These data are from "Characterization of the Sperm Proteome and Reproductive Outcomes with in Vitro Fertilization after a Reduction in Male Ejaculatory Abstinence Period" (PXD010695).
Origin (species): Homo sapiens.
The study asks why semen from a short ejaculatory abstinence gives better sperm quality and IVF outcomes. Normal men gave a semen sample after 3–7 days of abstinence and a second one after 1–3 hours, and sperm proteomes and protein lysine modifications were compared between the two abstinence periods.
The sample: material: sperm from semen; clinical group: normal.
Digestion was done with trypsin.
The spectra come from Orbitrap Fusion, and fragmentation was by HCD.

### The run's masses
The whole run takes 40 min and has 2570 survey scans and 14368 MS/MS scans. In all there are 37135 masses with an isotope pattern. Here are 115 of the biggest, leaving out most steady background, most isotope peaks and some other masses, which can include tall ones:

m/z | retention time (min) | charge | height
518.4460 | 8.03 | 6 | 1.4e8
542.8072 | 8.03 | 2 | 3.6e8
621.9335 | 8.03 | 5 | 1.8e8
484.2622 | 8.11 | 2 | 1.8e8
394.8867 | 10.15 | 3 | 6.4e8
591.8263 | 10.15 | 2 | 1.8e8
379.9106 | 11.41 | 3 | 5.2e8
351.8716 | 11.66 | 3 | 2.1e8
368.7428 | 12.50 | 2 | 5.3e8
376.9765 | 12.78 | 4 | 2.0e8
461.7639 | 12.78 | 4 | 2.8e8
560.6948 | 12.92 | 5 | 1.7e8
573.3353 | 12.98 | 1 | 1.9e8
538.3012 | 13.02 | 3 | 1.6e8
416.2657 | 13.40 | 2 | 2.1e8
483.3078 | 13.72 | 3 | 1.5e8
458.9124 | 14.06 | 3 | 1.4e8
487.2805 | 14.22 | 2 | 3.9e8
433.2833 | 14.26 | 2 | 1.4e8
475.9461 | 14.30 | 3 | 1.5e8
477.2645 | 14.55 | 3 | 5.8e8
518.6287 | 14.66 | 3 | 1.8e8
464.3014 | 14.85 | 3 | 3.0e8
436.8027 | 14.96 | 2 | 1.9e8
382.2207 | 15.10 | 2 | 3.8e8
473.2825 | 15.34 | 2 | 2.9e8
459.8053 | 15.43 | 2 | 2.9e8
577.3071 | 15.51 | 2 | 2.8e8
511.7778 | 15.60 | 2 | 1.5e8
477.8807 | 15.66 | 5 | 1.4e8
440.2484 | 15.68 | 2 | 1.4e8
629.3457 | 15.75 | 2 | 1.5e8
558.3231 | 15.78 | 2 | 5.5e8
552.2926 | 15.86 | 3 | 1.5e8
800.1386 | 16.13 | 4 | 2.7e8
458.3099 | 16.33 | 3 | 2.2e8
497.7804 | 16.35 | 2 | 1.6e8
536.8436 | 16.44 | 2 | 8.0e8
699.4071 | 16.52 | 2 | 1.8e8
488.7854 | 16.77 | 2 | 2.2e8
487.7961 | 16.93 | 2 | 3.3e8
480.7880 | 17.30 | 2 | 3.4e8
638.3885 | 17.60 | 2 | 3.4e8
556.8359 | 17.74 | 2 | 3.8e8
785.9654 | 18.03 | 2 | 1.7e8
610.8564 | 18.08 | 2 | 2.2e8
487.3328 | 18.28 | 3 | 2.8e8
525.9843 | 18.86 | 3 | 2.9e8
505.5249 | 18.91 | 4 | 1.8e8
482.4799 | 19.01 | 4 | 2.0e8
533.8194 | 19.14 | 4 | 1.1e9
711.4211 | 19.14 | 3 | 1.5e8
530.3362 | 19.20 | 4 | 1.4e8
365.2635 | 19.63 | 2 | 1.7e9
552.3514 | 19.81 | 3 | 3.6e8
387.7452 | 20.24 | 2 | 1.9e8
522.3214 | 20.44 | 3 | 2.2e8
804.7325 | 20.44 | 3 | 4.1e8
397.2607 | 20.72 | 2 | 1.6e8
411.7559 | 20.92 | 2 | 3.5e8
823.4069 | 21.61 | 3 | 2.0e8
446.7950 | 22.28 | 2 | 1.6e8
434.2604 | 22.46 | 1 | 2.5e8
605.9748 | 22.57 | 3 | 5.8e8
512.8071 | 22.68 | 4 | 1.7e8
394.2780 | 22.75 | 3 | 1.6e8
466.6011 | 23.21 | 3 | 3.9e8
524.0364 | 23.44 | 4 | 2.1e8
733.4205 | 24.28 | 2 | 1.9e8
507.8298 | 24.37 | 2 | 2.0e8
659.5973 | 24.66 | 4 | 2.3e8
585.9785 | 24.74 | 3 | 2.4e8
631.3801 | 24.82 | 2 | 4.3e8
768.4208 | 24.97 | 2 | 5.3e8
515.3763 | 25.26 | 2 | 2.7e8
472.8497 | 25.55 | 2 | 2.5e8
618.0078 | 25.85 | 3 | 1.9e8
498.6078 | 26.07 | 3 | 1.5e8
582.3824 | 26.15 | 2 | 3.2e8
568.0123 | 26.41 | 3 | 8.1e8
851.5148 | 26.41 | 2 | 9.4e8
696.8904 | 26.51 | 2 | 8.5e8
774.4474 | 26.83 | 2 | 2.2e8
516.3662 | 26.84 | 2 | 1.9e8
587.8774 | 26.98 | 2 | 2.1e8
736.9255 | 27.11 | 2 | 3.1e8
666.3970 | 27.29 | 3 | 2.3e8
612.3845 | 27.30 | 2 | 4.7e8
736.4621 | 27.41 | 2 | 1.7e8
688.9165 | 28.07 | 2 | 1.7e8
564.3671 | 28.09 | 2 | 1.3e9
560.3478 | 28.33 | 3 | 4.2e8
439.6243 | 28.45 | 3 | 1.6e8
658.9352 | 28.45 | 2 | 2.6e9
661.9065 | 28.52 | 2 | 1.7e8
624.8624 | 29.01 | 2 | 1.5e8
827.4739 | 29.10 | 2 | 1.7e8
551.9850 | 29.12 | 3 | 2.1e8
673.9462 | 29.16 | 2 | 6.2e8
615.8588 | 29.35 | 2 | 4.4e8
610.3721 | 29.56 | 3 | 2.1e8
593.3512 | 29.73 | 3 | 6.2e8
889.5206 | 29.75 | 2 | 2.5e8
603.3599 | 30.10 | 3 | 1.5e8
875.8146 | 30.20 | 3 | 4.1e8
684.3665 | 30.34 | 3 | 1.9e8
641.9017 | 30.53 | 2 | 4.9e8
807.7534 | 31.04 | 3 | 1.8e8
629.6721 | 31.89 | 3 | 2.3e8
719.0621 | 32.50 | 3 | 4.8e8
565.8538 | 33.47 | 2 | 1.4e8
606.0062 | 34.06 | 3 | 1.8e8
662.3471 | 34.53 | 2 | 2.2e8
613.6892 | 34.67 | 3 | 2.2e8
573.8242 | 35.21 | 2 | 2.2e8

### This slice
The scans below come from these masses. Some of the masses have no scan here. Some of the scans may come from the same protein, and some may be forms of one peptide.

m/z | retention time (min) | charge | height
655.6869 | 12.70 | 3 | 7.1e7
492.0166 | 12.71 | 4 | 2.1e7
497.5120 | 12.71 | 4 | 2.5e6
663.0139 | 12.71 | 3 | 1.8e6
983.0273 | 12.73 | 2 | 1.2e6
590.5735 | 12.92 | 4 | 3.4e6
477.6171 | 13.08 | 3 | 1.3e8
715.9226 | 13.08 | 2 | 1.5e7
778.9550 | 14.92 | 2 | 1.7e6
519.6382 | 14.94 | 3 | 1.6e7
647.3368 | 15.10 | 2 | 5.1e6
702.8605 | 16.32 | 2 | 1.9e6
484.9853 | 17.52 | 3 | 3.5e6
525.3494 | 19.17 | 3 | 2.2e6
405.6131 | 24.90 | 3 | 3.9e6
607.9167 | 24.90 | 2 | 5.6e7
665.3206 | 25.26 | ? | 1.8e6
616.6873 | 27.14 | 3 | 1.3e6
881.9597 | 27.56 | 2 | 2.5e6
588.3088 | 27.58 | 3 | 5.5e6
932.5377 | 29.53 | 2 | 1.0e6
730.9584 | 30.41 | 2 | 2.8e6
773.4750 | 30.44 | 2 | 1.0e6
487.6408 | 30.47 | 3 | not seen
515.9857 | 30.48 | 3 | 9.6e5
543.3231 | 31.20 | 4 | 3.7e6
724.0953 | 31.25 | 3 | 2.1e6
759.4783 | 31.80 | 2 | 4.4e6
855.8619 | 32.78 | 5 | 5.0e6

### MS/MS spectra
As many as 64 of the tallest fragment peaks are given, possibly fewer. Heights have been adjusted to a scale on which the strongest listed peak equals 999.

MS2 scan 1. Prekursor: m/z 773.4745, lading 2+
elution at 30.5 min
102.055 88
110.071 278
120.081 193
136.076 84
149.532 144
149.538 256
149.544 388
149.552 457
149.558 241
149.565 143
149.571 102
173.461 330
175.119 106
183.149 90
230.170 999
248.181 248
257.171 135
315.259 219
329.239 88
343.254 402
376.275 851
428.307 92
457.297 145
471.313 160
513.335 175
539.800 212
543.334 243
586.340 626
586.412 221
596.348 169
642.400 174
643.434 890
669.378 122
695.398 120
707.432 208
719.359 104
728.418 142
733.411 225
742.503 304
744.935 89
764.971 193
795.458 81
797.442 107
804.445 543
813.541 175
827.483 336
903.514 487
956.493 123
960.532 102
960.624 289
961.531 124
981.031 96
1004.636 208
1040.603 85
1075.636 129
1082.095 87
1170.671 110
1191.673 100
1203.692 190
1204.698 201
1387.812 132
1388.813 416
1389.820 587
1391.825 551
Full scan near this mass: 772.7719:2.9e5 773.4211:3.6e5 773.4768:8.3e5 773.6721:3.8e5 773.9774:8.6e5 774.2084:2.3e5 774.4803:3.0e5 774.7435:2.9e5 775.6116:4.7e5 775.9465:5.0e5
Candidate: [TMT6plex]-LQDFAVGPLK[TMT6plex], probability 99%
Matched peaks:
120.081	imm(F)
230.170	cleaved tag
315.259	a1
343.254	b1
376.275	y1
471.313	b2
586.340	b3
586.412	y3
643.434	y4
733.411	b4
742.503	y5
804.445	b5
813.541	y6
903.514	b6
960.532	b7
1075.636	y8
1170.671	b9
1203.692	y9
1204.698	y9 13C

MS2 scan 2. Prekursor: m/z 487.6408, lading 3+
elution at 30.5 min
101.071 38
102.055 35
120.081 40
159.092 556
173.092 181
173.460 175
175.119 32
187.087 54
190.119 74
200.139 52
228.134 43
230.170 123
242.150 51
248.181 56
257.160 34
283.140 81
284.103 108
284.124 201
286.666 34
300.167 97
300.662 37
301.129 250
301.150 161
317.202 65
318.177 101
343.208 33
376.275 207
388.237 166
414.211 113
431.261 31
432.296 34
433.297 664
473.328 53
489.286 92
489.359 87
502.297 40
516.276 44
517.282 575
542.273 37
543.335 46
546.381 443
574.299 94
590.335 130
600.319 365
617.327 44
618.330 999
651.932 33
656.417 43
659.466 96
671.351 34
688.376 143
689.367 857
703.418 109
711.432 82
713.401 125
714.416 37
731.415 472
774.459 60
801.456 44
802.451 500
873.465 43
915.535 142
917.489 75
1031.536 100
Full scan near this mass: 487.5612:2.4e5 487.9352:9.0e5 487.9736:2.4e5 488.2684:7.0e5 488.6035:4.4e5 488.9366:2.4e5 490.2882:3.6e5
Candidate: [TMT6plex]-SGLSDIILGK[TMT6plex], probability 99%
Matched peaks:
230.170	cleaved tag
317.202	b1
376.275	y1
433.297	y2
546.381	y3
659.466	y4
671.351	b5-H2O
689.367	b5
774.459	a6
802.451	b6
915.535	b7

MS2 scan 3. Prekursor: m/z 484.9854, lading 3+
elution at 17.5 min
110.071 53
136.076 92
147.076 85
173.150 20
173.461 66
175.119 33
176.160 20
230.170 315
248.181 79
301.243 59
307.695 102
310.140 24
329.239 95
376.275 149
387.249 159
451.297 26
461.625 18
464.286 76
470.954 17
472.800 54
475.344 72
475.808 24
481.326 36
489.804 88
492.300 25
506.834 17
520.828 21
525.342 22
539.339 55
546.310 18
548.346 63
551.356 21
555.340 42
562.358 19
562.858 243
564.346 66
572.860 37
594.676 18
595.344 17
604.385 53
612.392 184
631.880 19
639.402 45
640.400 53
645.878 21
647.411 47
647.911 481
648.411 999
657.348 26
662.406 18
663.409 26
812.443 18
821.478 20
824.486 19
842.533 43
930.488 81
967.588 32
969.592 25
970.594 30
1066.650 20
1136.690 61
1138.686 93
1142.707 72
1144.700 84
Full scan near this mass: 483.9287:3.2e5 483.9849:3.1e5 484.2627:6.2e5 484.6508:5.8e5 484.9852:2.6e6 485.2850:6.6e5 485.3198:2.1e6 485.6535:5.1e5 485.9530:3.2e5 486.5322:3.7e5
Candidate: not identified

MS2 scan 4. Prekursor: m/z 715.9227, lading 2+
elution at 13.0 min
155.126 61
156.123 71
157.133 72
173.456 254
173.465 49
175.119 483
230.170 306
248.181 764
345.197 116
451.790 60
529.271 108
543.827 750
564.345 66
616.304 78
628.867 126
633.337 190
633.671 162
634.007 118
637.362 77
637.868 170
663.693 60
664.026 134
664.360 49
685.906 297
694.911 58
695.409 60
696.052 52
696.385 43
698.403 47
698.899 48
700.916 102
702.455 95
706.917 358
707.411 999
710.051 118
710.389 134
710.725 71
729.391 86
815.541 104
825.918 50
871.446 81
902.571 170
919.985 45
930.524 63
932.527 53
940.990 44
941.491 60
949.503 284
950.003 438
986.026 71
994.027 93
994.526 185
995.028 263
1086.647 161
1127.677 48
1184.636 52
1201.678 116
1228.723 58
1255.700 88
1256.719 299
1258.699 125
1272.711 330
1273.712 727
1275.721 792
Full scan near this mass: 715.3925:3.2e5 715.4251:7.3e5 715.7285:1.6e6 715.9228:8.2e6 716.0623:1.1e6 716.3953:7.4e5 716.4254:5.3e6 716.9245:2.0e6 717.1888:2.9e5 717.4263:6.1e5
Candidate: [TMT6plex]-DK[TMT6plex]LSPQER, probability 99%
Matched peaks:
175.119	y1
230.170	cleaved tag
345.197	b1
451.790	b4(2+)
529.271	y4
543.827	y7(2+)
564.345	b6(2+)
616.304	y5
628.867	b7(2+)
702.455	b2
706.917	precursor-H2O(2+)
707.411	precursor-NH3(2+)
729.391	y6
815.541	b3
902.571	b4
1086.647	y7
1127.677	b6
1228.723	a7
1256.719	b7

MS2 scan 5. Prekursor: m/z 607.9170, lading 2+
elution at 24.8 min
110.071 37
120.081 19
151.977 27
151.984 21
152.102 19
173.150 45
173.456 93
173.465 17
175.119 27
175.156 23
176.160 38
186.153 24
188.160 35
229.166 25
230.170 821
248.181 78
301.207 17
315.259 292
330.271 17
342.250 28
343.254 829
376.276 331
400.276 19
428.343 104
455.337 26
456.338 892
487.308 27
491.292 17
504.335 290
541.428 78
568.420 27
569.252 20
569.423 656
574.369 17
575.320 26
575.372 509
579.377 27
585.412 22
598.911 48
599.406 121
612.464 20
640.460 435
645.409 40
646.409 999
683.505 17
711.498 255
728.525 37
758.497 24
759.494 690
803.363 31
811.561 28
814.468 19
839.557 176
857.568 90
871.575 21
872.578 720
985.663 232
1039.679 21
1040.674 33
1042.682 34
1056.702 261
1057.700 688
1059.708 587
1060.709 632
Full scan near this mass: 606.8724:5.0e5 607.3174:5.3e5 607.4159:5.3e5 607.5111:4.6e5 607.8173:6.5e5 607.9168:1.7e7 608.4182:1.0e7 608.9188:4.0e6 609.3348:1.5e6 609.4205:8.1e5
Candidate: [TMT6plex]-LLIAAQK[TMT6plex], probability 99%
Matched peaks:
230.170	cleaved tag
315.259	a1
343.254	b1
376.276	y1
428.343	a2
456.338	b2
487.308	y2-NH3
504.335	y2
541.428	a3
569.423	b3
575.372	y3
598.911	precursor-H2O(2+)
599.406	precursor-NH3(2+)
612.464	a4
640.460	b4
646.409	y4
683.505	a5
711.498	b5
759.494	y5
811.561	a6
839.557	b6
872.578	y6

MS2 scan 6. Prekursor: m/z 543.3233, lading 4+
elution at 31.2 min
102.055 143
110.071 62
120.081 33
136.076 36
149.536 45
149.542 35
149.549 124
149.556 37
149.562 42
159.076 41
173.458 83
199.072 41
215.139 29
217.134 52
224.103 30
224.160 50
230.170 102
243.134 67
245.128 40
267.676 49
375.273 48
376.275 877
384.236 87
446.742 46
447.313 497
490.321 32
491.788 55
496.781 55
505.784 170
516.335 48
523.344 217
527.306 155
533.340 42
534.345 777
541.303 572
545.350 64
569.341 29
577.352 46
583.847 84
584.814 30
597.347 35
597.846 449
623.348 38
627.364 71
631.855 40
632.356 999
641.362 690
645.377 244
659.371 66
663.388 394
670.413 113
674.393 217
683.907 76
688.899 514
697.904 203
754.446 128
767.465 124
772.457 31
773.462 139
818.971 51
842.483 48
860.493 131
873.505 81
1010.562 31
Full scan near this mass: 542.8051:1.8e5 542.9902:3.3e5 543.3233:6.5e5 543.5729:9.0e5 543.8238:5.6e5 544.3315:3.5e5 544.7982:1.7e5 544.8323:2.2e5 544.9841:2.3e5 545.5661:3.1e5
Candidate: WK[TMT6plex]DLTHAISILESAK[TMT6plex], probability 99%
Matched peaks:
102.055	imm(E)
110.071	imm(H)
159.076	internal SA
215.139	internal LT
224.160	y2(2+)
230.170	cleaved tag
243.134	internal LE
267.676	y3(2+)
376.275	y1
447.313	y2
496.781	b6-H2O(2+)
505.784	b6(2+)
516.335	y3-H2O
534.345	y3
541.303	b7(2+)
597.846	b8(2+)
632.356	b9-H2O(2+)
641.362	b9(2+)
645.377	y4-H2O
659.371	b3
663.388	y4
688.899	b10-H2O(2+)
697.904	b10(2+)
754.446	b11(2+)
772.457	b4
818.971	b12(2+)
873.505	b5
1010.562	b6

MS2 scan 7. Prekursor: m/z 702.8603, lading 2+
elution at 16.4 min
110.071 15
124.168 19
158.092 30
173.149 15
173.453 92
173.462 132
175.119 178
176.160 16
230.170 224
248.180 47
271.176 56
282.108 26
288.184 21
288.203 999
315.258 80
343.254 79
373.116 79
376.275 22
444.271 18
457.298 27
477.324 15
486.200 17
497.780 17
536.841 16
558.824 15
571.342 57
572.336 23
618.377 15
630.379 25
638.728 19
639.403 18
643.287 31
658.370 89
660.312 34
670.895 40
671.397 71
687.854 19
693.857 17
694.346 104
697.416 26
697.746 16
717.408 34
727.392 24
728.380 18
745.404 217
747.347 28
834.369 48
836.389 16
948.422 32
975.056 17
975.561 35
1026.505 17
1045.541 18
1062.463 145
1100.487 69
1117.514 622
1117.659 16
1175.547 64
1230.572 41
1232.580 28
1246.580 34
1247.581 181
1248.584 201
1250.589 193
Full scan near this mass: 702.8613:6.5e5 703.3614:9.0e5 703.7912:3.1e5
Candidate: [TMT6plex]-LNNSSPC[Carbamidomethyl]DIR, probability 99%
Matched peaks:
158.092	y1-NH3
175.119	y1
230.170	cleaved tag
271.176	y2-NH3
288.203	y2
315.258	a1
343.254	b1
373.116	internal PC[Carbamidomethyl]D
457.298	b2
486.200	internal PC[Carbamidomethyl]DI
571.342	b3
630.379	a4
643.287	y5-NH3
658.370	b4
660.312	y5
693.857	precursor-H2O(2+)
694.346	precursor-NH3(2+)
717.408	a5
727.392	b5-H2O
728.380	b5-NH3
745.404	b5
747.347	y6
948.422	y8
1062.463	y9
1100.487	b8-NH3
1117.514	b8

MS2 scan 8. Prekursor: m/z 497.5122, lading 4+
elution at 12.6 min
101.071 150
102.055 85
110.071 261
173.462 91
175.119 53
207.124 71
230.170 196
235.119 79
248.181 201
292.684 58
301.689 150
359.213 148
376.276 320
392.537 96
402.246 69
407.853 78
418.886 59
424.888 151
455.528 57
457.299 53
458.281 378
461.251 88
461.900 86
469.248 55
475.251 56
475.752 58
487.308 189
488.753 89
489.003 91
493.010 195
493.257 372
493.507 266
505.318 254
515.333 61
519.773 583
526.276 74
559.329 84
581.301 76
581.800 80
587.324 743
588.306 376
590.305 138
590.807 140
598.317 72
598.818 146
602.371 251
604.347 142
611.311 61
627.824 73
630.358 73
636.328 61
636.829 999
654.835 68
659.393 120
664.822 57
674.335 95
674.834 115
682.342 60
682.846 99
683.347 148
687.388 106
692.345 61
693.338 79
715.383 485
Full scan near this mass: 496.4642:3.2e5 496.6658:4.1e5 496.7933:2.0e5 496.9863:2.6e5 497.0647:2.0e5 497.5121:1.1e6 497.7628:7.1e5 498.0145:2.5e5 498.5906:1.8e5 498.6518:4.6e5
Candidate: unknown

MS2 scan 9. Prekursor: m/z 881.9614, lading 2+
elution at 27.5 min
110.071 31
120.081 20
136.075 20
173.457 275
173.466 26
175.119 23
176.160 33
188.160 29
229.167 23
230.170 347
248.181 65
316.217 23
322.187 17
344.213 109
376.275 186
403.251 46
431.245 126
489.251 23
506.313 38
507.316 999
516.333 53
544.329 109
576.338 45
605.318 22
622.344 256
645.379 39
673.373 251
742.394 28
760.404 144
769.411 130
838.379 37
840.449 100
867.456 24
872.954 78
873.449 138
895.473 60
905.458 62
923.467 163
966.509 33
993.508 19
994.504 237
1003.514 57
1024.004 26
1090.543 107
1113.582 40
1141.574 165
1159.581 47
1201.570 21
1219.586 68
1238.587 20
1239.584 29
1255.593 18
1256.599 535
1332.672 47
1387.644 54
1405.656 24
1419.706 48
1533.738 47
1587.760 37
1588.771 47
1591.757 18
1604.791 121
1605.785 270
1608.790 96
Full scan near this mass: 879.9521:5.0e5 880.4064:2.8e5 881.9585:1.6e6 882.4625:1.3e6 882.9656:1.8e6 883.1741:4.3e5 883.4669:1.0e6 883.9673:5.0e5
Candidate: [TMT6plex]-NSLESYAFN[Deamidated]MK[TMT6plex], probability 99%
Matched peaks:
120.081	imm(F)
136.075	imm(Y)
230.170	cleaved tag
316.217	a1
344.213	b1
376.275	y1
403.251	a2
431.245	b2
507.316	y2
516.333	a3
544.329	b3
605.318	y3-NH3
622.344	y3
645.379	a4
673.373	b4
742.394	b5-H2O
760.404	b5
769.411	y4
840.449	y5
872.954	precursor-H2O(2+)
873.449	precursor-NH3(2+)
895.473	a6
905.458	b6-H2O
923.467	b6
966.509	a7
994.504	b7
1003.514	y6
1090.543	y7
1113.582	a8
1141.574	b8
1201.570	y8-H2O
1219.586	y8
1238.587	b9-H2O
1239.584	b9-NH3
1256.599	b9
1332.672	y9
1387.644	b10
1419.706	y10

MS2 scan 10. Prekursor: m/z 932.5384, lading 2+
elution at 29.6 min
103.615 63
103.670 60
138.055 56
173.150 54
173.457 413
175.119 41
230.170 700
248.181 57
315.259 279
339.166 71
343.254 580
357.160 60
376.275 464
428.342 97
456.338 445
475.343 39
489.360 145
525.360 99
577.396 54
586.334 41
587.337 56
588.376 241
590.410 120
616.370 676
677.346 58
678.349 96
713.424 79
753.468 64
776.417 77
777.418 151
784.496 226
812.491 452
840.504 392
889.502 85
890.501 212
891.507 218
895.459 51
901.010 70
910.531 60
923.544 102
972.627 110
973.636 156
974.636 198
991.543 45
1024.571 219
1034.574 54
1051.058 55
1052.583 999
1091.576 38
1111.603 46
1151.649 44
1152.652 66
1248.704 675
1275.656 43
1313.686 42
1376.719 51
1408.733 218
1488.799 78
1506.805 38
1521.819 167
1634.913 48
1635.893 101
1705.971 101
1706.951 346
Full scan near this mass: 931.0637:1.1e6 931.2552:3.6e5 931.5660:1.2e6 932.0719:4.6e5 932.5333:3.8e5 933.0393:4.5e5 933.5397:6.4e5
Candidate: [TMT6plex]-LLC[Carbamidomethyl]PVPDSYTLK[TMT6plex], probability 99%
Matched peaks:
230.170	cleaved tag
315.259	a1
343.254	b1
357.160	internal C[Carbamidomethyl]PV
376.275	y1
428.342	a2
456.338	b2
489.360	y2
588.376	a3
590.410	y3
616.370	b3
713.424	b4
753.468	y4
784.496	a5
812.491	b5
840.504	y5
1024.571	b7
1034.574	y7-H2O
1052.583	y7
1111.603	b8
1151.649	y8
1248.704	y9
1408.733	y10
1488.799	b11
1521.819	y11
Probably co-isolated: [TMT6plex]-FGNEVIPVTVTVK[TMT6plex], charge 2, m/z 931.07; its peaks: y2 475.343, b4 677.346, b5 776.417, b6 889.502, y7 972.627

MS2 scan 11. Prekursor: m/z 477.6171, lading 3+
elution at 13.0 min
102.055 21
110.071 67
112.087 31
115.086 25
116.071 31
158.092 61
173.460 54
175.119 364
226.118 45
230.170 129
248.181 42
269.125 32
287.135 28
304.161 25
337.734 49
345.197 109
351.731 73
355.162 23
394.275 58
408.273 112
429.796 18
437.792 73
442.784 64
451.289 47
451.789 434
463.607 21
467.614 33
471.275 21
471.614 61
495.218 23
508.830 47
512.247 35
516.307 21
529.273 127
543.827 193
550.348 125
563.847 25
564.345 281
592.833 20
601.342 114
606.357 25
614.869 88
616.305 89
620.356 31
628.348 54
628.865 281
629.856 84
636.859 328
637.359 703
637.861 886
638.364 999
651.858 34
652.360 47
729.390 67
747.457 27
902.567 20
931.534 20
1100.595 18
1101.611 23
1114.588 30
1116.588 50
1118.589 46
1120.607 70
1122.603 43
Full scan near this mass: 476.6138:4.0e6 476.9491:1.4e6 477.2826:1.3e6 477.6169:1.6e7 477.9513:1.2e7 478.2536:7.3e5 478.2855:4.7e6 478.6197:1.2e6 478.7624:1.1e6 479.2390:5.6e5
Same neutral mass as scan 4, in a different charge state and at about the same time. The peaks in common include that scan's b4(2+), b6(2+), b7(2+), y1, y4, y5, y6 and y7(2+).
Candidate: [TMT6plex]-DK[TMT6plex]LSPQER, probability 99%
Matched peaks:
102.055	imm(E)
112.087	imm(R-NH3)
158.092	y1-NH3
175.119	y1
230.170	cleaved tag
287.135	y2-NH3
304.161	y2
345.197	b1
351.731	b2(2+)
355.162	internal PQE
408.273	b3(2+)
442.784	b4-H2O(2+)
451.789	b4(2+)
471.614	precursor-H2O(3+)
512.247	y4-NH3
529.273	y4
543.827	y7(2+)
564.345	b6(2+)
616.305	y5
620.356	b7-NH3(2+)
628.865	b7(2+)
729.390	y6
902.567	b4

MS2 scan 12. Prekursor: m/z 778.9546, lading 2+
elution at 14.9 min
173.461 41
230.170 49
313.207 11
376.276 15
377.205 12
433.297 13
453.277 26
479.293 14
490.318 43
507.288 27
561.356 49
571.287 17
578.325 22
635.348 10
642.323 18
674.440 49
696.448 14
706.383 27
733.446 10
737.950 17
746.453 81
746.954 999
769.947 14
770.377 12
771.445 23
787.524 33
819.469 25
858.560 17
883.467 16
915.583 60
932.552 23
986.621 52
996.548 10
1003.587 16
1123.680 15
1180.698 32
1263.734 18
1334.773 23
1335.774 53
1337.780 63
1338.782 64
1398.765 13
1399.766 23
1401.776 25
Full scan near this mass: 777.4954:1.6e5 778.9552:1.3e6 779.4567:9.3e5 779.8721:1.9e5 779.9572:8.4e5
Candidate: [TMT6plex]-M[Oxidation]GHAGAIIAGGK[TMT6plex], probability 99%
Matched peaks:
230.170	cleaved tag
376.276	y1
377.205	b1
433.297	y2
490.318	y3
507.288	b3-CH4SO
561.356	y4
571.287	b3
578.325	b4-CH4SO
635.348	b5-CH4SO
642.323	b4
674.440	y5
706.383	b6-CH4SO
746.954	precursor-CH4SO(2+)
769.947	precursor-H2O(2+)
770.377	b6
787.524	y6
819.469	b7-CH4SO
858.560	y7
883.467	b7
915.583	y8
932.552	b8-CH4SO
986.621	y9
996.548	b8
1003.587	b9-CH4SO
1123.680	y10
1180.698	y11

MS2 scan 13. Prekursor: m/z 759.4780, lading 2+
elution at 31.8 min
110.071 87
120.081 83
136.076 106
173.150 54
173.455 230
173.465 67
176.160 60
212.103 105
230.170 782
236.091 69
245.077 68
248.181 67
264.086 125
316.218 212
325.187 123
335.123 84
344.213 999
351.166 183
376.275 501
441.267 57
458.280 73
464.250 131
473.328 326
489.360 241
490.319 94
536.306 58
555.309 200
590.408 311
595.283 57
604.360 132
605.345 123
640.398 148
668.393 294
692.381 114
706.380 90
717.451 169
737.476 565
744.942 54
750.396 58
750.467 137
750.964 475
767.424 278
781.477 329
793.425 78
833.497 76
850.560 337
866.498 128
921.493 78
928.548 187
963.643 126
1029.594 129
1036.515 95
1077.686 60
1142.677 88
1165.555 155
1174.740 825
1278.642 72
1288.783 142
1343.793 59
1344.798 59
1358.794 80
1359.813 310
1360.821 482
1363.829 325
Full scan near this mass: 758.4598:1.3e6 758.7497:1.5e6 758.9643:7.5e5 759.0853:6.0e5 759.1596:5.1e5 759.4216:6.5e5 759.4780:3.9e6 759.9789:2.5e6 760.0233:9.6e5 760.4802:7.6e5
Candidate: [TMT6plex]-NPNLLFTLK[TMT6plex], probability 99%
Matched peaks:
120.081	imm(F)
212.103	internal PN
230.170	cleaved tag
316.218	a1
325.187	internal PNL
344.213	b1
376.275	y1
441.267	b2
489.360	y2
555.309	b3
590.408	y3
640.398	a4
668.393	b4
737.476	y4
750.467	precursor-H2O(2+)
750.964	precursor-NH3(2+)
781.477	b5
850.560	y5
928.548	b6
963.643	y6
1029.594	b7
1077.686	y7
1142.677	b8
1174.740	y8

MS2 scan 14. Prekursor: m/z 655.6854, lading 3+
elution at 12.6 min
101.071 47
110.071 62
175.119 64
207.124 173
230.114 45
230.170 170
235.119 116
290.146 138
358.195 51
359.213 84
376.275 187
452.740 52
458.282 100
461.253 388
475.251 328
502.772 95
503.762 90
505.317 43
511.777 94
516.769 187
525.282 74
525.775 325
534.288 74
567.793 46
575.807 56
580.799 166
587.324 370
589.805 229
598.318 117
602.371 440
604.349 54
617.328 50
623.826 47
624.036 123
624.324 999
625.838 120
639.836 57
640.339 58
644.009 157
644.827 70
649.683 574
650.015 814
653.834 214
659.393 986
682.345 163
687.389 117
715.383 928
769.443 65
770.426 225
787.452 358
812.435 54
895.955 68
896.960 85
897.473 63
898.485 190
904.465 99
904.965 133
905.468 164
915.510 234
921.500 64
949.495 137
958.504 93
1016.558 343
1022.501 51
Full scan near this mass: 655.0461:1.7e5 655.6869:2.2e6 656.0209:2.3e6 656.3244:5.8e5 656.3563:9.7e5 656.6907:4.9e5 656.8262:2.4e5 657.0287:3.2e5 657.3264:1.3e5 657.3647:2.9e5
Candidate: [TMT6plex]-EVEQPHTQQGPEK[TMT6plex], probability 99%
Matched peaks:
101.071	imm(Q)
110.071	imm(H)
207.124	internal PH-CO
230.114	internal TQ
230.170	cleaved tag
235.119	internal PH
359.213	b1
376.275	y1
458.282	b2
475.251	b6(2+)
505.317	y2
516.769	b7-H2O(2+)
525.775	b7(2+)
580.799	b8-H2O(2+)
587.324	b3
589.805	b8(2+)
602.371	y3
617.328	y9-NH3(2+)
625.838	y9(2+)
644.827	b9-H2O(2+)
649.683	precursor-H2O(3+)
650.015	precursor-NH3(3+)
653.834	b9(2+)
659.393	y4
682.345	b10(2+)
687.389	a4
715.383	b4
769.443	y5-H2O
770.426	y5-NH3
787.452	y5
812.435	b5
898.485	y6-NH3
915.510	y6
921.500	a6
949.495	b6
1016.558	y7

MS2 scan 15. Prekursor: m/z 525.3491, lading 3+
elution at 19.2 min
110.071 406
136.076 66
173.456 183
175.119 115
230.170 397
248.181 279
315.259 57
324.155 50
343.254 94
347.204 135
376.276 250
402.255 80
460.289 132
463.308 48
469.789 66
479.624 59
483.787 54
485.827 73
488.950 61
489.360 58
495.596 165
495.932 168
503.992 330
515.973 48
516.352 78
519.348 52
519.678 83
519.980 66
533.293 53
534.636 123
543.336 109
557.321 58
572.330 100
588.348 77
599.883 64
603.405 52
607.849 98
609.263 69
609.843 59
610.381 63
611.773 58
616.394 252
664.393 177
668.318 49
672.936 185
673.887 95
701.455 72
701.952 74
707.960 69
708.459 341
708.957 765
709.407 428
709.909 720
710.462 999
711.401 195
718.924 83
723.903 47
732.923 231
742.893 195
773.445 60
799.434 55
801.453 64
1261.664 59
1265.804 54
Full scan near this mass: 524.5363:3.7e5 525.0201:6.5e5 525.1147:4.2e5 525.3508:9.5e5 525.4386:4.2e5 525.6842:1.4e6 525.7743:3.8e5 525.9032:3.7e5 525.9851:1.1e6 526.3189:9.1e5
Candidate: [TMT6plex]-IAEANK[TMT6plex]LK[TMT6plex], probability 90%
Matched peaks:
230.170	cleaved tag
315.259	a1
343.254	b1
376.276	y1
489.360	y2
516.352	y5(2+)
519.348	precursor-H2O(3+)
519.678	precursor-NH3(3+)
543.336	b3
599.883	b7(2+)
616.394	y7(2+)

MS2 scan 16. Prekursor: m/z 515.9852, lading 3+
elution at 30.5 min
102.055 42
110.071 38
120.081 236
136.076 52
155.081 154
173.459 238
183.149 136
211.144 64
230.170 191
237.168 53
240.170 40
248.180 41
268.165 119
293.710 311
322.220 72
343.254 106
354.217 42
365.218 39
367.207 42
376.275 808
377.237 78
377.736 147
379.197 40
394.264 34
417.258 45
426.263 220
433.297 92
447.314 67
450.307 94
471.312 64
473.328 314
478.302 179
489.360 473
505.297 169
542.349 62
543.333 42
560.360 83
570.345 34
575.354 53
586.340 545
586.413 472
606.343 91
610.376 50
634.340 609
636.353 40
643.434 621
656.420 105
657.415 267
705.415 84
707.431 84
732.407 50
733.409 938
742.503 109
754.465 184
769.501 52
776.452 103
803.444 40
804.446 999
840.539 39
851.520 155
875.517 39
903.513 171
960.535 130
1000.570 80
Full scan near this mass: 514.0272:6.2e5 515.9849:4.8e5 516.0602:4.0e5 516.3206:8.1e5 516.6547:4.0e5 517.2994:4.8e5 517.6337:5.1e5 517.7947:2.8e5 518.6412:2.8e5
The same neutral mass as scan 1, in a different charge state and at about the same time. The peaks in common include scan 1's b4, b5, b6, b7, y1, y3, y4 and y5.
Candidate: [TMT6plex]-LQDFAVGPLK[TMT6plex], probability 99%
Matched peaks:
120.081	imm(F)
155.081	internal GP
183.149	internal PL-CO
211.144	internal PL
230.170	cleaved tag
268.165	internal GPL
293.710	y3(2+)
322.220	y4(2+)
343.254	b1
376.275	y1
471.312	b2
489.360	y2
586.340	b3
586.413	y3
643.434	y4
705.415	a4
733.409	b4
742.503	y5
776.452	a5
804.446	b5
875.517	a6
903.513	b6
960.535	b7

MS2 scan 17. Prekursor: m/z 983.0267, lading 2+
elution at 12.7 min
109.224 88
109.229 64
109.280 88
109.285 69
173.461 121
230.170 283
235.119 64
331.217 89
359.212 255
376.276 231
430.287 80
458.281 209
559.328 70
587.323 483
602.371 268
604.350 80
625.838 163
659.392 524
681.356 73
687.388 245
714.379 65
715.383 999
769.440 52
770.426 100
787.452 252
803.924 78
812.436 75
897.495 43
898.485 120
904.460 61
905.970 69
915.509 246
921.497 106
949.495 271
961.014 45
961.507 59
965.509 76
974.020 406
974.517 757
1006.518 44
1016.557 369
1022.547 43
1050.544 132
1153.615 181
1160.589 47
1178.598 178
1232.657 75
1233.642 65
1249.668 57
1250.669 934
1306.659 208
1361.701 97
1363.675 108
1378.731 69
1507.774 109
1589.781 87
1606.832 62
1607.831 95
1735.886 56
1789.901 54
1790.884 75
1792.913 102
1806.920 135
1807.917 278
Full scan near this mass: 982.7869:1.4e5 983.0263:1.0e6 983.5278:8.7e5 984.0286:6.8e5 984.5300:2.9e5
Same neutral mass as scan 14, at another charge and at about the same time. Recurring here: scan 14's b6, y1, y3, y4, y5, y6, y7 and y9(2+).
Candidate: [TMT6plex]-EVEQPHTQQGPEK[TMT6plex], probability 99%
Matched peaks:
230.170	cleaved tag
235.119	internal PH
331.217	a1
359.212	b1
376.276	y1
430.287	a2
458.281	b2
559.328	a3
587.323	b3
602.371	y3
625.838	y9(2+)
659.392	y4
681.356	y10-NH3(2+)
687.388	a4
715.383	b4
769.440	y5-H2O
770.426	y5-NH3
787.452	y5
803.924	y12(2+)
812.436	b5
897.495	y6-H2O
898.485	y6-NH3
915.509	y6
921.497	a6
949.495	b6
974.020	precursor-H2O(2+)
974.517	precursor-NH3(2+)
1016.557	y7
1022.547	a7
1050.544	b7
1153.615	y8
1160.589	b8-H2O
1178.598	b8
1232.657	y9-H2O
1233.642	y9-NH3
1250.669	y9
1306.659	b9
1361.701	y10-NH3
1363.675	b10
1378.731	y10
1507.774	y11
1589.781	b12
1606.832	y12
1607.831	y12 13C

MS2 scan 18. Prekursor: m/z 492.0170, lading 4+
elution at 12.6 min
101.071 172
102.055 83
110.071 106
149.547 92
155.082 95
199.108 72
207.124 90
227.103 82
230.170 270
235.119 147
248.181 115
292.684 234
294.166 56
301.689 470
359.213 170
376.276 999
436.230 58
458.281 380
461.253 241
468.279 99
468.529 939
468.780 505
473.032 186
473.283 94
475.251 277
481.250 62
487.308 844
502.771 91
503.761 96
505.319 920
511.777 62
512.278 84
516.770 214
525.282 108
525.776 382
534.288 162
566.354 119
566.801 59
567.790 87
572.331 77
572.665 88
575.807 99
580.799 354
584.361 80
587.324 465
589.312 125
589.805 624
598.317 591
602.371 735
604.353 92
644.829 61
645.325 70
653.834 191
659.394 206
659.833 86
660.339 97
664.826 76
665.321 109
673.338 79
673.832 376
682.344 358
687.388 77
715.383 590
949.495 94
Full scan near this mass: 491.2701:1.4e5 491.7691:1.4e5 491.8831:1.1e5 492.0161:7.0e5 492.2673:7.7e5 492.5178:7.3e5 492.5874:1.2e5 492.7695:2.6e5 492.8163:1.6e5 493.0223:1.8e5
The same neutral mass as scan 17, in a different charge state and at about the same time. Recurring here: scan 17's b1, b2, b3, b4, b6, y1, y3 and y4.
Candidate: [TMT6plex]-EVEQPHTQQGPEK[TMT6plex], probability 99%
Matched peaks:
101.071	imm(Q)
102.055	imm(E)
110.071	imm(H)
155.082	internal GP
199.108	internal PE-CO
207.124	internal PH-CO
227.103	internal PE
230.170	cleaved tag
235.119	internal PH
292.684	y3-H2O(2+)
301.689	y3(2+)
359.213	b1
376.276	y1
458.281	b2
475.251	b6(2+)
487.308	y2-H2O
505.319	y2
516.770	b7-H2O(2+)
525.776	b7(2+)
580.799	b8-H2O(2+)
584.361	y3-H2O
587.324	b3
589.805	b8(2+)
602.371	y3
644.829	b9-H2O(2+)
645.325	b9-NH3(2+)
653.834	b9(2+)
659.394	y4
673.338	b10-H2O(2+)
673.832	b10-NH3(2+)
682.344	b10(2+)
687.388	a4
715.383	b4
949.495	b6

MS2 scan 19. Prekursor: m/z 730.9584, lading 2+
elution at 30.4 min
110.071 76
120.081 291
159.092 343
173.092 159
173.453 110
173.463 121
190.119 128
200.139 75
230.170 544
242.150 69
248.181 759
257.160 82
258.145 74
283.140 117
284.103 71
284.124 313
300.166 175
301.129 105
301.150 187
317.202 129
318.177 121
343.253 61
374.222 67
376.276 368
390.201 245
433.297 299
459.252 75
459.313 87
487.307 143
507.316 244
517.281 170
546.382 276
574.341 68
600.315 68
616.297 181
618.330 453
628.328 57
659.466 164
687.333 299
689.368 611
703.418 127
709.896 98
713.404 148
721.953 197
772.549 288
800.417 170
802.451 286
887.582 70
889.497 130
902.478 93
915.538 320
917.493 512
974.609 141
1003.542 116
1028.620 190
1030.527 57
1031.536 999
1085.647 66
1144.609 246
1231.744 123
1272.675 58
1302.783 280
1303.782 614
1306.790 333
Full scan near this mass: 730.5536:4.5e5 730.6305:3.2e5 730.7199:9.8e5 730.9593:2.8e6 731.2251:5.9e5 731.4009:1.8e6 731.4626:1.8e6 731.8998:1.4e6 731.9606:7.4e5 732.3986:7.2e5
The same neutral mass as scan 2, at another charge and at about the same time. Shared peaks include that scan's b1, b5, b6, b7, y1, y2, y3 and y4.
Candidate: [TMT6plex]-SGLSDIILGK[TMT6plex], probability 99%
Matched peaks:
230.170	cleaved tag
258.145	internal GLS
317.202	b1
374.222	b2
376.276	y1
433.297	y2
459.313	a3
487.307	b3
546.382	y3
574.341	b4
659.466	y4
689.368	b5
721.953	precursor-H2O(2+)
772.549	y5
802.451	b6
887.582	y6
915.538	b7
974.609	y7
1028.620	b8
1085.647	b9

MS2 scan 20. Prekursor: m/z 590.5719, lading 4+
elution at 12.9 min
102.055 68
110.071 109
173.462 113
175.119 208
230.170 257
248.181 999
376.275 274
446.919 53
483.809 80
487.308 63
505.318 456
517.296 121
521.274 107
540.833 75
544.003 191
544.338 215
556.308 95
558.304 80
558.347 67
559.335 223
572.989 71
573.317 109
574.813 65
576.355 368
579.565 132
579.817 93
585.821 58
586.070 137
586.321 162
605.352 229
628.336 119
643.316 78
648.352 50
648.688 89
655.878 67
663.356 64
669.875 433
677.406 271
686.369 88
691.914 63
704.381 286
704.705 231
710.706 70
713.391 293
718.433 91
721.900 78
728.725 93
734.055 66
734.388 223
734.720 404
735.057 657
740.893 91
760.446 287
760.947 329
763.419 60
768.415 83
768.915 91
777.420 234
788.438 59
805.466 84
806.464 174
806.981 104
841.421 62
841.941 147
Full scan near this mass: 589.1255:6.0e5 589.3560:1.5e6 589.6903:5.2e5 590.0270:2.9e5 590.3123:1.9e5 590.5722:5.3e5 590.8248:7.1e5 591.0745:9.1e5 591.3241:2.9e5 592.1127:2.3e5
Candidate: [TMT6plex]-K[TMT6plex]HLENEESQETAEK[TMT6plex], probability 98%
Matched peaks:
102.055	imm(E)
110.071	imm(H)
230.170	cleaved tag
376.275	y1
446.919	b7(3+)
483.809	b4(2+)
487.308	y2-H2O
505.318	y2
540.833	b5(2+)
558.347	y3-H2O
559.335	y3-NH3
576.355	y3
586.070	precursor-H2O(4+)
586.321	precursor-NH3(4+)
605.352	b6(2+)
669.875	b7(2+)
677.406	y4
704.381	b8-H2O(2+)
713.391	b8(2+)
768.415	b9-H2O(2+)
768.915	b9-H2O(2+) 13C
777.420	b9(2+)
788.438	y5-H2O
841.941	b10(2+)

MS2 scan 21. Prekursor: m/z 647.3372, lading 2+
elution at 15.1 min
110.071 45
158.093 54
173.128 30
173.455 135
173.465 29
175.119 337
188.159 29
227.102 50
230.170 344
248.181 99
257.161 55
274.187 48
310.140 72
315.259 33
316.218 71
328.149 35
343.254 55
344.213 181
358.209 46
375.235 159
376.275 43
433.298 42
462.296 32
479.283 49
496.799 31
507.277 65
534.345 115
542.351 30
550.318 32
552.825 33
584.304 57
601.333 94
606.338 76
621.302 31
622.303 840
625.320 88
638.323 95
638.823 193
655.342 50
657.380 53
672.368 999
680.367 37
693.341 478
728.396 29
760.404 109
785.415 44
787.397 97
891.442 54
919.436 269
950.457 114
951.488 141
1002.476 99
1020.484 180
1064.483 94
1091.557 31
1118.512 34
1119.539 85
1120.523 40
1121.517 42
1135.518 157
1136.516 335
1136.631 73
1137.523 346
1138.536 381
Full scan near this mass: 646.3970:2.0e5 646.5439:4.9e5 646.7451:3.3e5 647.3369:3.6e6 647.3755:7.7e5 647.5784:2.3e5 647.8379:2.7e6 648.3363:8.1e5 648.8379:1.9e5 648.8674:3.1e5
Candidate: [TMT6plex]-NYDAPETVR, probability 99%
Matched peaks:
158.093	y1-NH3
175.119	y1
227.102	internal PE
230.170	cleaved tag
257.161	y2-NH3
274.187	y2
310.140	internal PET-H2O
316.218	a1
328.149	internal PET
344.213	b1
358.209	y3-NH3
375.235	y3
479.283	a2
507.277	b2
584.304	y5-NH3
601.333	y5
622.303	b3
638.823	precursor-NH3(2+)
655.342	y6-NH3
672.368	y6
693.341	b4
787.397	y7
891.442	a6
919.436	b6
950.457	y8
1002.476	b7-H2O
1020.484	b7

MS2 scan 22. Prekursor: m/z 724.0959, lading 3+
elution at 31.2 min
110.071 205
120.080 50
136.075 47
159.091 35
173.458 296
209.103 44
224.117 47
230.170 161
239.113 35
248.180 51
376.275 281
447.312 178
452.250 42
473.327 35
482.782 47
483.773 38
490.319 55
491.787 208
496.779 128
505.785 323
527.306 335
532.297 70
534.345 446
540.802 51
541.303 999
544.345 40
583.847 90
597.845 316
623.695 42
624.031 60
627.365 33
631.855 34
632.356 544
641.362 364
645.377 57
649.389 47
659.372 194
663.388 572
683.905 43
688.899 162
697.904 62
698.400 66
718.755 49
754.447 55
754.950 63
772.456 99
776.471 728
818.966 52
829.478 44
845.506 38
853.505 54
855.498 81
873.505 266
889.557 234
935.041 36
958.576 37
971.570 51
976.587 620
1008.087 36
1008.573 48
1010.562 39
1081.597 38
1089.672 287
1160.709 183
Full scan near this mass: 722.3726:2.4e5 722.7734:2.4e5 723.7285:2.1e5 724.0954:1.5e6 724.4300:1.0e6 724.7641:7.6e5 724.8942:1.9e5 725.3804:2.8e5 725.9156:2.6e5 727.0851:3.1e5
Same neutral mass as scan 6, in a different charge state and at about the same time. Recurring here: that scan's b9(2+), b10(2+), b11(2+), b12(2+), y1, y2, y3 and y4.
Candidate: WK[TMT6plex]DLTHAISILESAK[TMT6plex], probability 90%; K[TMT6plex]WDLTHAISILESAK[TMT6plex], probability 10%
The order of two neighbouring residues is in doubt.
Matched peaks (best match):
110.071	imm(H)
159.091	imm(W)
209.103	internal HA
230.170	cleaved tag
239.113	internal TH
376.275	y1
447.312	y2
496.779	b6-H2O(2+)
505.785	b6(2+)
532.297	b7-H2O(2+)
534.345	y3
541.303	b7(2+)
544.345	b2
597.845	b8(2+)
632.356	b9-H2O(2+)
641.362	b9(2+)
645.377	y4-H2O
649.389	y10(2+)
659.372	b3
663.388	y4
688.899	b10-H2O(2+)
697.904	b10(2+)
698.400	b10(2+) 13C
754.447	b11(2+)
754.950	b11(2+) 13C
772.456	b4
776.471	y5
818.966	b12(2+)
845.506	a5
855.498	b5-H2O
873.505	b5
889.557	y6
958.576	y7-H2O
976.587	y7
1010.562	b6
1081.597	b7
1089.672	y8
1160.709	y9

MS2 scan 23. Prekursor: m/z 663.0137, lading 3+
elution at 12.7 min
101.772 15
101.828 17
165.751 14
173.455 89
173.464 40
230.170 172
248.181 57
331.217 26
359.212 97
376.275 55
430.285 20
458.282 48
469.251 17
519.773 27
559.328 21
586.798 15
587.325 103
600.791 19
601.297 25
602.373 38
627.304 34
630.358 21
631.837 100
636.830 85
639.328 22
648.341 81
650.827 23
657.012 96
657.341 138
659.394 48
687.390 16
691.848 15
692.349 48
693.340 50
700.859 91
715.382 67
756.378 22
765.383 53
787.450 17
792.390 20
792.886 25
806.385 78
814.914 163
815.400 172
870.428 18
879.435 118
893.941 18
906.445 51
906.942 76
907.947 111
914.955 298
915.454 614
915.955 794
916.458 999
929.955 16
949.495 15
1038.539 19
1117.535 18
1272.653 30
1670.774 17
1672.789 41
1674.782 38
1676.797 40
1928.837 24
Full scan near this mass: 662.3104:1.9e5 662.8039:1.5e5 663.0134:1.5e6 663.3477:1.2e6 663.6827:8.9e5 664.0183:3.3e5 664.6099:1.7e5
Candidate: no confident match

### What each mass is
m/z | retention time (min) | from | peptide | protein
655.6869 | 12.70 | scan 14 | [TMT6plex]-EVEQPHTQQGPEK[TMT6plex] | LRRC37A2 (or a close relative)
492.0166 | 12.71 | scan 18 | [TMT6plex]-EVEQPHTQQGPEK[TMT6plex] | LRRC37A2 (or a close relative)
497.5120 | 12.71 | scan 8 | unassigned | -
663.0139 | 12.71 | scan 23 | unassigned | -
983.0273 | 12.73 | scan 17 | [TMT6plex]-EVEQPHTQQGPEK[TMT6plex] | LRRC37A2 (or a close relative)
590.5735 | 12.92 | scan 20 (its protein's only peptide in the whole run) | [TMT6plex]-K[TMT6plex]HLENEESQETAEK[TMT6plex] | FAM170A (rests on one peptide)
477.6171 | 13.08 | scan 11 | [TMT6plex]-DK[TMT6plex]LSPQER | LRRC37A2 (or a close relative)
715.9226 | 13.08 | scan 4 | [TMT6plex]-DK[TMT6plex]LSPQER | LRRC37A2 (or a close relative)
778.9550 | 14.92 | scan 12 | [TMT6plex]-M[Oxidation]GHAGAIIAGGK[TMT6plex] | SUCLG1
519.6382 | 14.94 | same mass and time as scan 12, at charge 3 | [TMT6plex]-M[Oxidation]GHAGAIIAGGK[TMT6plex] | SUCLG1
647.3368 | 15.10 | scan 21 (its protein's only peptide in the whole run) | [TMT6plex]-NYDAPETVR | PLA2G6 (rests on one peptide)
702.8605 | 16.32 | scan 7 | [TMT6plex]-LNNSSPC[Carbamidomethyl]DIR | DLEC1
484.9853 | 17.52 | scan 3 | unassigned | -
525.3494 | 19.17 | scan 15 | [TMT6plex]-IAEANK[TMT6plex]LK[TMT6plex] | ERLIN2
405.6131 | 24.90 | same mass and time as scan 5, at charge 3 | [TMT6plex]-LLIAAQK[TMT6plex] | ERLIN2 (or a close relative)
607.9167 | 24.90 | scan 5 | [TMT6plex]-LLIAAQK[TMT6plex] | ERLIN2 (or a close relative)
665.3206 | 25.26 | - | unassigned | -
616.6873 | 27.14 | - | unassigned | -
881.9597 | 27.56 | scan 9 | [TMT6plex]-NSLESYAFN[Deamidated]MK[TMT6plex] | HSPA8
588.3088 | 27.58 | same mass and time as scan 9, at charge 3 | [TMT6plex]-NSLESYAFN[Deamidated]MK[TMT6plex] | HSPA8
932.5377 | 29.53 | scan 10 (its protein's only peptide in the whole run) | [TMT6plex]-LLC[Carbamidomethyl]PVPDSYTLK[TMT6plex] | USP40 (rests on one peptide)
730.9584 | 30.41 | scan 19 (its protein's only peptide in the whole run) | [TMT6plex]-SGLSDIILGK[TMT6plex] | EPS15L1 (rests on one peptide)
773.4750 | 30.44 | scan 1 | [TMT6plex]-LQDFAVGPLK[TMT6plex] | DLEC1
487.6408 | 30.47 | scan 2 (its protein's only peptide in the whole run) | [TMT6plex]-SGLSDIILGK[TMT6plex] | EPS15L1 (rests on one peptide)
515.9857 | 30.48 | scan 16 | [TMT6plex]-LQDFAVGPLK[TMT6plex] | DLEC1
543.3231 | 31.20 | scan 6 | WK[TMT6plex]DLTHAISILESAK[TMT6plex] | LRRC37A2 (or a close relative)
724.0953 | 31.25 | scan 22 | WK[TMT6plex]DLTHAISILESAK[TMT6plex] | LRRC37A2 (or a close relative)
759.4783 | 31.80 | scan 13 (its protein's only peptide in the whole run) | [TMT6plex]-NPNLLFTLK[TMT6plex] | RANBP9 (rests on one peptide)
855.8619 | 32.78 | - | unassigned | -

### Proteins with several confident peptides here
- Scans 1, 7 and 16: 2 peptides of Deleted in lung and esophageal cancer protein 1 (DLEC1, Q9Y238). These scans cover residues 1279-1288 and 1447-1456 of its 1755 residues.
- Scans 4, 6, 11, 14, 17, 18 and 22: 3 peptides of Leucine-rich repeat-containing protein 37A2 (LRRC37A2, A6NM11). These scans cover residues 135-142, 1213-1225 and 1272-1286 of its 1700 residues. Each could also come from a close relative.
- Scans 5 and 15: 2 peptides of Erlin-2 (ERLIN2, O94905). These scans cover residues 193-199 and 268-275 of its 339 residues. 1 of the peptides could also come from a close relative.